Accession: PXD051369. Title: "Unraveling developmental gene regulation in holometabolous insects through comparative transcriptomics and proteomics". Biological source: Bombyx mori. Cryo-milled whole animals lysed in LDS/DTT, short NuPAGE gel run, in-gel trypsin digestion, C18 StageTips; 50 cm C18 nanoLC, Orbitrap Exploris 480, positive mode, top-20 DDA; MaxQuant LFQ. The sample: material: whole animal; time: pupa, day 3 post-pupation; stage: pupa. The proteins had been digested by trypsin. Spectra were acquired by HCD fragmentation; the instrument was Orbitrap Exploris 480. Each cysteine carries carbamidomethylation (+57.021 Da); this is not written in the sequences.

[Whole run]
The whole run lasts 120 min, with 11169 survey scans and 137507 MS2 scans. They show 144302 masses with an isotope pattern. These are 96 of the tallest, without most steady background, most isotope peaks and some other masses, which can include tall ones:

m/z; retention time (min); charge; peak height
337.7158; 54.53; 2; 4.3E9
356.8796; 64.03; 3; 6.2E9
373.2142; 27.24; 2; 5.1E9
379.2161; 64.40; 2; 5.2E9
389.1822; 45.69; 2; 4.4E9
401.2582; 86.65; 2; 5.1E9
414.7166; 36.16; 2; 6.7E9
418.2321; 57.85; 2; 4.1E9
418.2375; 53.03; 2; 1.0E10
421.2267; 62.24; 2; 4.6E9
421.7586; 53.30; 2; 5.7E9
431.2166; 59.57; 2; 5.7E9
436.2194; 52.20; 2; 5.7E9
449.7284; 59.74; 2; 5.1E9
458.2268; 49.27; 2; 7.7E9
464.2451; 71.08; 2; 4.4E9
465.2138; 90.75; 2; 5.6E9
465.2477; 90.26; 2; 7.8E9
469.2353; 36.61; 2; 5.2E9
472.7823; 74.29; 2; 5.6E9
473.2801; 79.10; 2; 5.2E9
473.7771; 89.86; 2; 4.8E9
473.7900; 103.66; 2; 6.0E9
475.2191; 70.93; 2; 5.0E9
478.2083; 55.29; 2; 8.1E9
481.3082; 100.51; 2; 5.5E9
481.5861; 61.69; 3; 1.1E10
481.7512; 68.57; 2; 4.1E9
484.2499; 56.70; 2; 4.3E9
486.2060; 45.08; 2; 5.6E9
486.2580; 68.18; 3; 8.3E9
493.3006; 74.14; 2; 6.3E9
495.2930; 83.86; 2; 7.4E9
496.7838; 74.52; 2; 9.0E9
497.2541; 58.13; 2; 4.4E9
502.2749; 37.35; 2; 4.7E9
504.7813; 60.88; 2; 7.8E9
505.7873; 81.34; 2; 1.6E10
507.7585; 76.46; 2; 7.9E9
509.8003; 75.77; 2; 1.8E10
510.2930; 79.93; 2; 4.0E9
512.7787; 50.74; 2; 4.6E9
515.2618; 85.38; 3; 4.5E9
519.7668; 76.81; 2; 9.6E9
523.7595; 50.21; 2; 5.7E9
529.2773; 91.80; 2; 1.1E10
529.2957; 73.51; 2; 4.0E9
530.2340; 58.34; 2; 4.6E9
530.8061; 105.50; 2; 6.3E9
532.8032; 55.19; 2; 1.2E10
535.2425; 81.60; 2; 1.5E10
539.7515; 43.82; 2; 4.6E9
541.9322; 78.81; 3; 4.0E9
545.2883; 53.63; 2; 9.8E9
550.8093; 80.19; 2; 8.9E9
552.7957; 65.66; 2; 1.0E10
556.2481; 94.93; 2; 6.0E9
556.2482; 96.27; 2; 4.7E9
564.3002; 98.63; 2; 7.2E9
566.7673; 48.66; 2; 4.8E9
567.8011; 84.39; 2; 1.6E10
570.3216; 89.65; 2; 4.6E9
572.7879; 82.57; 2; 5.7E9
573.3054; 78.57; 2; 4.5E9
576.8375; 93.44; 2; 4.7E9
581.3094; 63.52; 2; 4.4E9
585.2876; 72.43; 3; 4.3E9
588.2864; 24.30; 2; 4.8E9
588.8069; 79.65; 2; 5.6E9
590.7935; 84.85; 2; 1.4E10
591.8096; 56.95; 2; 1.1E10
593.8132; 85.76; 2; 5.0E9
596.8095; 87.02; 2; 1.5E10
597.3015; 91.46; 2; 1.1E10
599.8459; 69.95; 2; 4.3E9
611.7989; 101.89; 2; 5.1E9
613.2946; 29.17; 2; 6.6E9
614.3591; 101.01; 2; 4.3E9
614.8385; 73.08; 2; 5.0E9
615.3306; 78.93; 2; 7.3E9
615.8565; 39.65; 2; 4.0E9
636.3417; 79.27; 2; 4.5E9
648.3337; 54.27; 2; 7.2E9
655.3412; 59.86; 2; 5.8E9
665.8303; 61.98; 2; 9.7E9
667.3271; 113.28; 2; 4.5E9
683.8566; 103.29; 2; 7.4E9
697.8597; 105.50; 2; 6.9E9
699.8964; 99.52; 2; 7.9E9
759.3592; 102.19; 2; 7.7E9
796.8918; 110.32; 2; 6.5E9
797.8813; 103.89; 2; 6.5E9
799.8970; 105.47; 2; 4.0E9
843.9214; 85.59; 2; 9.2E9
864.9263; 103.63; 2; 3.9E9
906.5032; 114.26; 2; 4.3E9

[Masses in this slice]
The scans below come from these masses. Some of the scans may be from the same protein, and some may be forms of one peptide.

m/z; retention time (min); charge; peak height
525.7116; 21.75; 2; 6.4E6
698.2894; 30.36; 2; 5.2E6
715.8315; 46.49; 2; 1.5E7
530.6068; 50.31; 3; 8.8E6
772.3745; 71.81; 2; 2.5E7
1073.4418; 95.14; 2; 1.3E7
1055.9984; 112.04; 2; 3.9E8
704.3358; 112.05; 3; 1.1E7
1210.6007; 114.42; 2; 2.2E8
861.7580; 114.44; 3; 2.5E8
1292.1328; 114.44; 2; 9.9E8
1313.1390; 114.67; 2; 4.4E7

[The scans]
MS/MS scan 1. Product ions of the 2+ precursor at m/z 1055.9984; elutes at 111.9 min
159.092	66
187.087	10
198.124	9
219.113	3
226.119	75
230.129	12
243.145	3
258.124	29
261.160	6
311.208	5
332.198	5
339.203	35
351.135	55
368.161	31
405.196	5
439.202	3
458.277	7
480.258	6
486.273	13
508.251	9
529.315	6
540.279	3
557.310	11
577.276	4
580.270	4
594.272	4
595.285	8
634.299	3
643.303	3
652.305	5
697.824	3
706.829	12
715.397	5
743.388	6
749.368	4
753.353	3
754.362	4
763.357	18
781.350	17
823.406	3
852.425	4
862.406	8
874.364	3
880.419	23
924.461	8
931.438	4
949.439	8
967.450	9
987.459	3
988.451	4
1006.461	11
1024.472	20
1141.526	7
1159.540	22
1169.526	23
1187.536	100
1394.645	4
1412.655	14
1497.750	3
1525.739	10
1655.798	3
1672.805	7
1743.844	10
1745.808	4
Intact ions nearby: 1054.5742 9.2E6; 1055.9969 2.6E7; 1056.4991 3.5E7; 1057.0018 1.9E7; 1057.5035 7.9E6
Call: EALGHSGEVSGYPQLFAWY
Estimated probability: 0.99
Runners-up: nothing close
Peak labels: y2 = 368.161; y3 = 439.202; y7 = 924.461; b5 = 508.251; b6 = 595.285; b7 = 652.305; b8 = 781.350; b9 = 880.419; b10 = 967.450; b11 = 1024.472; b12 = 1187.536; b12²⁺ = 594.272; b14 = 1412.655; b14²⁺ = 706.829; b15 = 1525.739; b16 = 1672.805; b17 = 1743.844; b6-H2O = 577.276; b7-H2O = 634.299; b9-H2O = 862.406; b10-H2O = 949.439; b11-H2O = 1006.461; b12-H2O = 1169.526; b14-H2O = 1394.645; b14-H2O²⁺ = 697.824; b15-H2O²⁺ = 754.362; a5 = 480.258; a8 = 753.353; a9 = 852.425; a12 = 1159.540; PQ-CO internal = 198.124; FA internal = 219.113; PQ internal = 226.119; AW-CO internal = 230.129; AW internal = 258.124; LF internal = 261.160; LFA internal = 332.198; PQL internal = 339.203; FAW internal = 405.196; PQLF internal = 486.273; PQLFA internal = 557.310; PQLFAW internal = 743.388; imm W = 159.092

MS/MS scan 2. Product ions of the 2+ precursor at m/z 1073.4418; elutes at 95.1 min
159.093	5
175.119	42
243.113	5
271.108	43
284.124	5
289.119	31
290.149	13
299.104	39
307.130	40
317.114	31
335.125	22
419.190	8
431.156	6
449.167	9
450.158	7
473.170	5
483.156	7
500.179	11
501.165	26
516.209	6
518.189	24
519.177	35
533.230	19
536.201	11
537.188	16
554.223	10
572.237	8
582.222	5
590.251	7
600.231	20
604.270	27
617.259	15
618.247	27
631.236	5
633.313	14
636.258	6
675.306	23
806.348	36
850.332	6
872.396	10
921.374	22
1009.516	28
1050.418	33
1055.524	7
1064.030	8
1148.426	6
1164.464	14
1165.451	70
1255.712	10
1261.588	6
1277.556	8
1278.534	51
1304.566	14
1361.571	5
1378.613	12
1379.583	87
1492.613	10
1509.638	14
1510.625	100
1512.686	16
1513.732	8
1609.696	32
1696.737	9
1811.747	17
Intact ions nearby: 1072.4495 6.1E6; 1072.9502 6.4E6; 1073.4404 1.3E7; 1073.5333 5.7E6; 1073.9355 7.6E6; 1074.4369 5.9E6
Call: (+43.01)-EYNSVMTLDEDMAANEDR
Estimated probability: 0.75
Runners-up: none of these (prob. 0.25)
Peak labels: y1 = 175.119; y2 = 290.149; y3 = 419.190; y4 = 533.230; y5 = 604.270; y6 = 675.306; y7 = 806.348; y8 = 921.374; y9 = 1050.418; y10 = 1165.451; y11 = 1278.534; y12 = 1379.583; y13 = 1510.625; y14 = 1609.696; y15 = 1696.737; b3 = 450.158; b4 = 537.188; b5 = 636.258; y4-NH3 = 516.209; y10-NH3 = 1148.426; y12-H2O = 1361.571; y13-H2O = 1492.613; b4-H2O = 519.177; b5-H2O = 618.247; b7-H2O = 850.332

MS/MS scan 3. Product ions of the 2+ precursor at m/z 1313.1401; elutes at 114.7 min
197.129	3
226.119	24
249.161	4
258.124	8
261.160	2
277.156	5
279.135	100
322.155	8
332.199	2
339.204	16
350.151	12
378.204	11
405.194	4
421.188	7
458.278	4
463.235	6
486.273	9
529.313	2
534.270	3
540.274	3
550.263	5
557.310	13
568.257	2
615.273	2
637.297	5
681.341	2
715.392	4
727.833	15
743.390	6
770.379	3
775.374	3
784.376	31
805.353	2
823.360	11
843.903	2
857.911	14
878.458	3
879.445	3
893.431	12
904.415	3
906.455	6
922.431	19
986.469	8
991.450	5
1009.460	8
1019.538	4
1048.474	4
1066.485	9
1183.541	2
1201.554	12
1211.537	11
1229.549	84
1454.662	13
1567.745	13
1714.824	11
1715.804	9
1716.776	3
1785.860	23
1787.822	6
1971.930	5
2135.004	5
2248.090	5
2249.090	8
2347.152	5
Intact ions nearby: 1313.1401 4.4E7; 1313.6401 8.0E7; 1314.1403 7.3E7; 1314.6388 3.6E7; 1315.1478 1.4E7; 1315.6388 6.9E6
Call: unassigned

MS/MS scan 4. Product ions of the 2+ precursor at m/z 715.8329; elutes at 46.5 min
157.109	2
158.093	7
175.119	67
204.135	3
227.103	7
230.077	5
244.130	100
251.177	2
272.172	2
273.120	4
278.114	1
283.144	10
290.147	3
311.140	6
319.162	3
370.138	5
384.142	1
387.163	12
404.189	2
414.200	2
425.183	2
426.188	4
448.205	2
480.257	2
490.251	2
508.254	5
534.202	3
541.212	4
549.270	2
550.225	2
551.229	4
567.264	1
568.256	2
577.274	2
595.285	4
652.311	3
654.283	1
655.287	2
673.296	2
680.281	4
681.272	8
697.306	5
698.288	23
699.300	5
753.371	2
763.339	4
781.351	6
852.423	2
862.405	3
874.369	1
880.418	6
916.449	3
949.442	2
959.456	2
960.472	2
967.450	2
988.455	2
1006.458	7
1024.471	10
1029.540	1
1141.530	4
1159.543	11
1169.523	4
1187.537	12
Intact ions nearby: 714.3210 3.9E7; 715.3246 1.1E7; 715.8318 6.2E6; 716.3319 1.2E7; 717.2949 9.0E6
Against scan 1, the neutral mass is about 680.33 Da lighter. Shared peaks include that scan's b5, b6, b7, b8, b9, b10, b11 and b12. Moved by the same mass: that scan's y7 to 244.130 (y2 here).
Call: EALGHSGEVSGYPQ
Estimated probability: 0.99
Runners-up: nothing close
Peak labels: y2 = 244.130; b5 = 508.254; b6 = 595.285; b7 = 652.311; b8 = 781.351; b9 = 880.418; b10 = 967.450; b11 = 1024.471; b12 = 1187.537; y2-NH3 = 227.103; b6-H2O = 577.274; b8-H2O = 763.339; b9-H2O = 862.405; b10-H2O = 949.442; b11-H2O = 1006.458; b12-H2O = 1169.523; a5 = 480.257; a9 = 852.423; a12 = 1159.543

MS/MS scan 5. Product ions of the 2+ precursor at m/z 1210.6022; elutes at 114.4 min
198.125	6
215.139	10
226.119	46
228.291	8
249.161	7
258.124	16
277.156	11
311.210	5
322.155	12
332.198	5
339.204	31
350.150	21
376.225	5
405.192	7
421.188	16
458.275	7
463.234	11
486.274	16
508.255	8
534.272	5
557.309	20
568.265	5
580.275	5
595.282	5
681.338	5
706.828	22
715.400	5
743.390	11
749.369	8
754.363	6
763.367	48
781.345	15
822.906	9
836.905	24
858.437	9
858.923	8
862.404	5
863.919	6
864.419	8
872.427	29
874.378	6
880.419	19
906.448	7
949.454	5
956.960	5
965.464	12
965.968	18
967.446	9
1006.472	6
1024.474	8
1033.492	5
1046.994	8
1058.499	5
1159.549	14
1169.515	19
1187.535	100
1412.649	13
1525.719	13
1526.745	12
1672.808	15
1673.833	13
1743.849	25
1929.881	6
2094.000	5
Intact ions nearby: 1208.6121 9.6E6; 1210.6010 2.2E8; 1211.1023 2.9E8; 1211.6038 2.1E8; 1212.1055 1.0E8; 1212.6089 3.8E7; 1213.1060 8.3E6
Relative to scan 1, this peptide measures about 309.21 Da heavier. The peaks in common include that scan's b10, b11, b12, b14, b14²⁺, b15, b16 and b17.
Call: EALGHSGEVSGYPQLFAWYIVP
Estimated probability: 0.99
Runners-up: nothing close
Peak labels: y2 = 215.139; b5 = 508.255; b6 = 595.282; b8 = 781.345; b9 = 880.419; b10 = 967.446; b11 = 1024.474; b12 = 1187.535; b14 = 1412.649; b14²⁺ = 706.828; b15 = 1525.719; b15²⁺ = 763.367; b16 = 1672.808; b16²⁺ = 836.905; b17 = 1743.849; b17²⁺ = 872.427; b18 = 1929.881; b18²⁺ = 965.464; b19²⁺ = 1046.994; b9-H2O = 862.404; b10-H2O = 949.454; b11-H2O = 1006.472; b12-H2O = 1169.515; b15-H2O²⁺ = 754.363; b17-NH3²⁺ = 863.919; b18-NH3²⁺ = 956.960; a12 = 1159.549; PQ-CO internal = 198.125; PQ internal = 226.119; YI-CO internal = 249.161; AW internal = 258.124; YI internal = 277.156; WY-CO internal = 322.155; LFA internal = 332.198; PQL internal = 339.204; WY internal = 350.150; YIV internal = 376.225; FAW internal = 405.192; AWY internal = 421.188; WYI internal = 463.234; PQLF internal = 486.274; AWYI internal = 534.272; PQLFA internal = 557.309; PQLFAW internal = 743.390; b17-NH3²⁺ isotope = 864.419; b18²⁺ isotope = 965.968

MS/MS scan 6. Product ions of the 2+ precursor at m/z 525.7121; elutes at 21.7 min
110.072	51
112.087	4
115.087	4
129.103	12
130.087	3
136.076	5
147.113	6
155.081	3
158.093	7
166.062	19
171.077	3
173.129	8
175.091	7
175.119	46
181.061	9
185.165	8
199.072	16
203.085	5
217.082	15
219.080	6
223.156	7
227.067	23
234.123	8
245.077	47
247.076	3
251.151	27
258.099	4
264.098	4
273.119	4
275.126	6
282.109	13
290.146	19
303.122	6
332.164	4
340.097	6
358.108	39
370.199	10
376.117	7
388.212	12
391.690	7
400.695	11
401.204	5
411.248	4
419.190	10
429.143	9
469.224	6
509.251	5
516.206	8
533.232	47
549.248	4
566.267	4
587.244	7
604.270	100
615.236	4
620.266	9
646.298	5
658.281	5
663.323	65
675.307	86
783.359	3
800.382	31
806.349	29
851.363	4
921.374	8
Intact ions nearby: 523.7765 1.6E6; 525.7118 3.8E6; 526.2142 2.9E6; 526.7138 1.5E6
Call: EDMAANEDR
Estimated probability: 0.99
Runners-up: nothing close
Peak labels: y1 = 175.119; y2 = 290.146; y3 = 419.190; y4 = 533.232; y5 = 604.270; y6 = 675.307; y7 = 806.349; y8 = 921.374; b2 = 245.077; b3 = 376.117; y1-NH3 = 158.093; y2-NH3 = 273.119; y4-NH3 = 516.206; y5-NH3 = 587.244; y6-NH3 = 658.281; b2-H2O = 227.067; b3-H2O = 358.108; b4-H2O = 429.143; a2 = 217.082; MA-CO internal = 175.091; MA internal = 203.085; DM-CO internal = 219.080; DM internal = 247.076; imm R-NH3 = 112.087

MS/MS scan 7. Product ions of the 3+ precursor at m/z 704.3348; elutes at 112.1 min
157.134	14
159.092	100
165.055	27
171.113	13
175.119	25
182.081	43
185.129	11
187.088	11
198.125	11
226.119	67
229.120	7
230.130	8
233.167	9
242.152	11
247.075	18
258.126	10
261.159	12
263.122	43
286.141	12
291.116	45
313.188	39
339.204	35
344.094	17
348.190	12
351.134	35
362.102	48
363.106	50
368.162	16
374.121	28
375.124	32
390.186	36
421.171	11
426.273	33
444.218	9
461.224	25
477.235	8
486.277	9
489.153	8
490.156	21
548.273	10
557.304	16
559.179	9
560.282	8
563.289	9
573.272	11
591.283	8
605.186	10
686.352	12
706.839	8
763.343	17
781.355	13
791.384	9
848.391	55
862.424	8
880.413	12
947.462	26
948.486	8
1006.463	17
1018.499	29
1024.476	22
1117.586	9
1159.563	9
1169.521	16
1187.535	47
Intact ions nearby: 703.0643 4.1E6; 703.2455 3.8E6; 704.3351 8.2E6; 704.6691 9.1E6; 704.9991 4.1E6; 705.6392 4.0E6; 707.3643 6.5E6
Same neutral mass as scan 1, in a different charge state and at about the same time. Recurring here: that scan's b8, b9, b11, b12, b14²⁺ and y2.
Call: EALGHSGEVSGYPQLFAWY
Estimated probability: 0.90
Runners-up: nothing close
Peak labels: y1 = 182.081; y2 = 368.162; b8 = 781.355; b9 = 880.413; b11 = 1024.476; b12 = 1187.535; b14²⁺ = 706.839; y17-NH3²⁺ = 947.462; b8-H2O = 763.343; b11-H2O = 1006.463; b12-H2O = 1169.521; ALG internal = 242.152; GEV internal = 286.141; PQL internal = 339.204; PQLF internal = 486.277; imm W = 159.092

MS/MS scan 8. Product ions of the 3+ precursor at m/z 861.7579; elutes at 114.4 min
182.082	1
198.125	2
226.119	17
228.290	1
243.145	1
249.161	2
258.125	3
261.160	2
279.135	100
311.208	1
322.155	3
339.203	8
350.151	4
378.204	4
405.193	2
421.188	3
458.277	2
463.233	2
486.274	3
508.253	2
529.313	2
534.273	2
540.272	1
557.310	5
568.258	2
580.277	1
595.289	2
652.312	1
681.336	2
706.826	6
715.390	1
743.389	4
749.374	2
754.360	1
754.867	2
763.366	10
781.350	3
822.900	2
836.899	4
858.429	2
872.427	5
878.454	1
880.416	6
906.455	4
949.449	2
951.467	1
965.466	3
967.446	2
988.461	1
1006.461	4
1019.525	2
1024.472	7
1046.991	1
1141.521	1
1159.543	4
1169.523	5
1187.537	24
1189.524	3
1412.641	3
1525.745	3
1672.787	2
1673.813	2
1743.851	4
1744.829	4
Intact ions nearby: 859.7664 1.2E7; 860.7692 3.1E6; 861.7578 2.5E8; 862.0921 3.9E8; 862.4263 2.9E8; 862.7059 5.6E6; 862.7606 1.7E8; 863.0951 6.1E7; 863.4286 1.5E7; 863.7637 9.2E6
Relative to scan 5, the neutral mass is about 163.06 Da heavier. The two peak together, so the shorter may have broken off the longer in the ion source. Shared peaks include that scan's b15, b15²⁺, b16, b16²⁺, b17, b17²⁺, b18²⁺ and b19²⁺. Shifted by that mass: scan 5's y2 to 378.204 (y3 here).
Call: EALGHSGEVSGYPQLFAWYIVPY
Estimated probability: 0.99
Runners-up: nothing close
Peak labels: y1 = 182.082; y2 = 279.135; y3 = 378.204; b5 = 508.253; b6 = 595.289; b7 = 652.312; b8 = 781.350; b9 = 880.416; b10 = 967.446; b11 = 1024.472; b12 = 1187.537; b14 = 1412.641; b14²⁺ = 706.826; b15 = 1525.745; b15²⁺ = 763.366; b16 = 1672.787; b16²⁺ = 836.899; b17 = 1743.851; b17²⁺ = 872.427; b18²⁺ = 965.466; b19²⁺ = 1046.991; b10-H2O = 949.449; b11-H2O = 1006.461; b12-H2O = 1169.523; b15-H2O²⁺ = 754.360; b15-NH3²⁺ = 754.867; a12 = 1159.543; PQ-CO internal = 198.125; PQ internal = 226.119; AW internal = 258.125; LF internal = 261.160; WY-CO internal = 322.155; PQL internal = 339.203; WY internal = 350.151; FAW internal = 405.193; AWY internal = 421.188; WYI internal = 463.233; PQLF internal = 486.274; AWYI internal = 534.273; PQLFA internal = 557.310; FAWY internal = 568.258; PQLFAW internal = 743.389

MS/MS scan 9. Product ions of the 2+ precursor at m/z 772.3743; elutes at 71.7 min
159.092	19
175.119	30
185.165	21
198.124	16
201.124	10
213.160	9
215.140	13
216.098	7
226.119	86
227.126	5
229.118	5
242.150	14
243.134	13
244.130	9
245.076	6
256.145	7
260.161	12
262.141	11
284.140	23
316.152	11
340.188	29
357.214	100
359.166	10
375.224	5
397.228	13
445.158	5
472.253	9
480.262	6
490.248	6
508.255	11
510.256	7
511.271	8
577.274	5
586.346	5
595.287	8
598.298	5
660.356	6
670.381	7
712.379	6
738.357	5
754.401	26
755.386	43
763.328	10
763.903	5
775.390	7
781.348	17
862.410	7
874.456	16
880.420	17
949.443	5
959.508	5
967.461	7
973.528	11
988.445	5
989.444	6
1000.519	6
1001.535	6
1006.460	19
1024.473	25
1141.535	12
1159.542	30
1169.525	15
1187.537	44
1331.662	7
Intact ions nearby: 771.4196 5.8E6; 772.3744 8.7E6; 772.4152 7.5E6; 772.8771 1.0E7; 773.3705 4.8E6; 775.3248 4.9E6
Compared with scan 4, the neutral mass is about 113.08 Da heavier. Shared peaks include scan 4's b5, b6, b8, b9, b10, b11 and b12. Moved by the same mass: that scan's y2 to 357.214 (y3 here).
Call: EALGHSGEVSGYPQL
Estimated probability: 0.99
Runners-up: nothing close
Peak labels: y2 = 260.161; y3 = 357.214; b5 = 508.255; b6 = 595.287; b8 = 781.348; b9 = 880.420; b10 = 967.461; b11 = 1024.473; b12 = 1187.537; y2-H2O = 242.150; y2-NH3 = 243.134; y3-NH3 = 340.188; b5-H2O = 490.248; b6-H2O = 577.274; b9-H2O = 862.410; b10-H2O = 949.443; b11-H2O = 1006.460; b12-H2O = 1169.525; a12 = 1159.542; VSG-H2O internal = 226.119; VSG internal = 244.130; EVS internal = 316.152

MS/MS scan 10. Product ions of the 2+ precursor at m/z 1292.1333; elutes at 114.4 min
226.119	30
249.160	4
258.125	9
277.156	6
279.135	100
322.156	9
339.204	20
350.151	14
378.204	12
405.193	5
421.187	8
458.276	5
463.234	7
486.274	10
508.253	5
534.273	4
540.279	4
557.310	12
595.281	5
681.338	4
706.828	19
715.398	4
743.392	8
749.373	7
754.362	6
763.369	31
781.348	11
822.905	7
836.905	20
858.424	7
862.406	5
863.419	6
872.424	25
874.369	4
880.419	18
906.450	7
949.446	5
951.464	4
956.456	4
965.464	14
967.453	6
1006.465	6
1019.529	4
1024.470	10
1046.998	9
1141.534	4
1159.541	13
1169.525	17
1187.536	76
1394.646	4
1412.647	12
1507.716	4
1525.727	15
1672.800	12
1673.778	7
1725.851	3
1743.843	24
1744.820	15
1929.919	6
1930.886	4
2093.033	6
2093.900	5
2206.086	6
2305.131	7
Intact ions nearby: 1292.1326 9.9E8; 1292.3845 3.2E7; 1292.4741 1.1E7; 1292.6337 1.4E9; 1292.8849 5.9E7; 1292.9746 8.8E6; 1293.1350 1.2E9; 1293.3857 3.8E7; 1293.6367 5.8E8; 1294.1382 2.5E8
The same neutral mass as scan 8, in a different charge state and at about the same time. Shared peaks include scan 8's b16, b16²⁺, b17, b17²⁺, b18²⁺, b19²⁺, y2 and y3.
Call: EALGHSGEVSGYPQLFAWYIVPY
Estimated probability: 0.99
Runners-up: nothing close
Peak labels: y2 = 279.135; y3 = 378.204; b5 = 508.253; b6 = 595.281; b8 = 781.348; b9 = 880.419; b10 = 967.453; b11 = 1024.470; b12 = 1187.536; b14 = 1412.647; b14²⁺ = 706.828; b15 = 1525.727; b15²⁺ = 763.369; b16 = 1672.800; b16²⁺ = 836.905; b17 = 1743.843; b17²⁺ = 872.424; b18 = 1929.919; b18²⁺ = 965.464; b19²⁺ = 1046.998; b20 = 2206.086; b21 = 2305.131; b9-H2O = 862.406; b10-H2O = 949.446; b11-H2O = 1006.465; b12-H2O = 1169.525; b14-H2O = 1394.646; b15-H2O = 1507.716; b15-H2O²⁺ = 754.362; b17-H2O²⁺ = 863.419; b18-H2O²⁺ = 956.456; a12 = 1159.541; PQ internal = 226.119; YI-CO internal = 249.160; AW internal = 258.125; YI internal = 277.156; WY-CO internal = 322.156; PQL internal = 339.204; WY internal = 350.151; FAW internal = 405.193; AWY internal = 421.187; WYI internal = 463.234; PQLF internal = 486.274; AWYI internal = 534.273; PQLFA internal = 557.310; PQLFAW internal = 743.392

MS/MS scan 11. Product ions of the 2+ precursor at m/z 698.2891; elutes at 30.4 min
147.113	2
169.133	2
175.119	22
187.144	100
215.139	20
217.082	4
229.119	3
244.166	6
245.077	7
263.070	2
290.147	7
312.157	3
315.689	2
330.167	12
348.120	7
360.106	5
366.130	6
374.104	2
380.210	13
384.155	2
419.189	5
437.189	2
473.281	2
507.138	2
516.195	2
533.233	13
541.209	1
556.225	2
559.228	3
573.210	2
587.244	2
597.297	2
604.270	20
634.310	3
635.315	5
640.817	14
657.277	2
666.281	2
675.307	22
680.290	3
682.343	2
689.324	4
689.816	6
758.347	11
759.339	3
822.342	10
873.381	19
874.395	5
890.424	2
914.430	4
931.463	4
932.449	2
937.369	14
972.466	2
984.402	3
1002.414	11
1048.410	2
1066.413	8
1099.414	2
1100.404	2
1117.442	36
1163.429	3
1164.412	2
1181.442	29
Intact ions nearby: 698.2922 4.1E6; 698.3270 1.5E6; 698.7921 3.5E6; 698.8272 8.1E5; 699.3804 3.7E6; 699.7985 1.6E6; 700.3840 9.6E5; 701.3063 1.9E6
Against scan 6, the neutral mass is about 345.15 Da heavier. Shared peaks include scan 6's y1, y2, y3, y4, y5 and y6.
Call: TLDEDM(+15.99)AANEDR
Estimated probability: 0.99
Runners-up: nothing close
Peak labels: y1 = 175.119; y2 = 290.147; y3 = 419.189; y4 = 533.233; y5 = 604.270; y6 = 675.307; y7 = 822.342; y8 = 937.369; y9 = 1066.413; y10 = 1181.442; b2 = 215.139; b3 = 330.167; y5-NH3 = 587.244; y7-CH4SO = 758.347; y9-CH4SO = 1002.414; y9-H2O = 1048.410; y10-CH4SO = 1117.442; y10-H2O = 1163.429; y10-NH3 = 1164.412; b3-H2O = 312.157; b5-H2O = 556.225; b6-CH4SO = 657.277; a2 = 187.144; DE-CO internal = 217.082; LD internal = 229.119; DE internal = 245.077; DM(+15.99) internal = 263.070; DED internal = 360.106; DEDM(+15.99) internal = 507.138

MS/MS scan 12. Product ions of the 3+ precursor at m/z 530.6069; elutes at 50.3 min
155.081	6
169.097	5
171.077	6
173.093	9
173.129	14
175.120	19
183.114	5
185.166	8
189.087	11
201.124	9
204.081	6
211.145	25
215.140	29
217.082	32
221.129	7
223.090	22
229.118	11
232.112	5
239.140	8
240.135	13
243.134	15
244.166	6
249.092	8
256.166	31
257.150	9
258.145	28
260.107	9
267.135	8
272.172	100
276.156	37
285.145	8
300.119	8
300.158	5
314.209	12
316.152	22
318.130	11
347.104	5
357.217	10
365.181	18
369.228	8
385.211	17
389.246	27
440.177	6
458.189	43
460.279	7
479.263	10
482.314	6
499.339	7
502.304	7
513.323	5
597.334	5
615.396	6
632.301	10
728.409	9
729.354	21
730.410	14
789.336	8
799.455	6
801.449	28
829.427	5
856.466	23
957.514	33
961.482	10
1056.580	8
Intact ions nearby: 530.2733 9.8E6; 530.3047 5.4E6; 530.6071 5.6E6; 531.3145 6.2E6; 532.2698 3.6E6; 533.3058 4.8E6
Call: no peptide assigned

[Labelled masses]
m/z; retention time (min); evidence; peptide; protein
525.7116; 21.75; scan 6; EDMAANEDR; Low molecular mass lipoprotein PBMHP-6 (P09334)
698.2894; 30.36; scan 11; TLDEDM(+15.99)AANEDR; Low molecular mass lipoprotein PBMHP-6 (P09334)
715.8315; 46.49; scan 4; EALGHSGEVSGYPQ; Low molecular mass lipoprotein PBMHP-6 (P09334)
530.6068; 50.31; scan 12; unknown; -
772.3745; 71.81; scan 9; EALGHSGEVSGYPQL; Low molecular mass lipoprotein PBMHP-6 (P09334)
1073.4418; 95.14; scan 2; (+43.01)-EYNSVMTLDEDMAANEDR (uncertain); Low molecular mass lipoprotein PBMHP-6 (P09334), if the peptide is right
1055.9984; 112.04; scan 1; EALGHSGEVSGYPQLFAWY; Low molecular mass lipoprotein PBMHP-6 (P09334)
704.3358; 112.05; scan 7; EALGHSGEVSGYPQLFAWY; Low molecular mass lipoprotein PBMHP-6 (P09334)
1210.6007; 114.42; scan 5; EALGHSGEVSGYPQLFAWYIVP; Low molecular mass lipoprotein PBMHP-6 (P09334)
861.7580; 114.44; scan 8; EALGHSGEVSGYPQLFAWYIVPY; Low molecular mass lipoprotein PBMHP-6 (P09334)
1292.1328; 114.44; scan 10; EALGHSGEVSGYPQLFAWYIVPY; Low molecular mass lipoprotein PBMHP-6 (P09334)
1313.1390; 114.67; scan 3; unknown; -

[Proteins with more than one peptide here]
- Scans 1, 4, 5, 6, 7, 8, 9, 10 and 11: 7 peptides of Low molecular mass lipoprotein PBMHP-6 (P09334). These scans cover residues 222-256 of its 256 residues. Scan 2 may belong here too.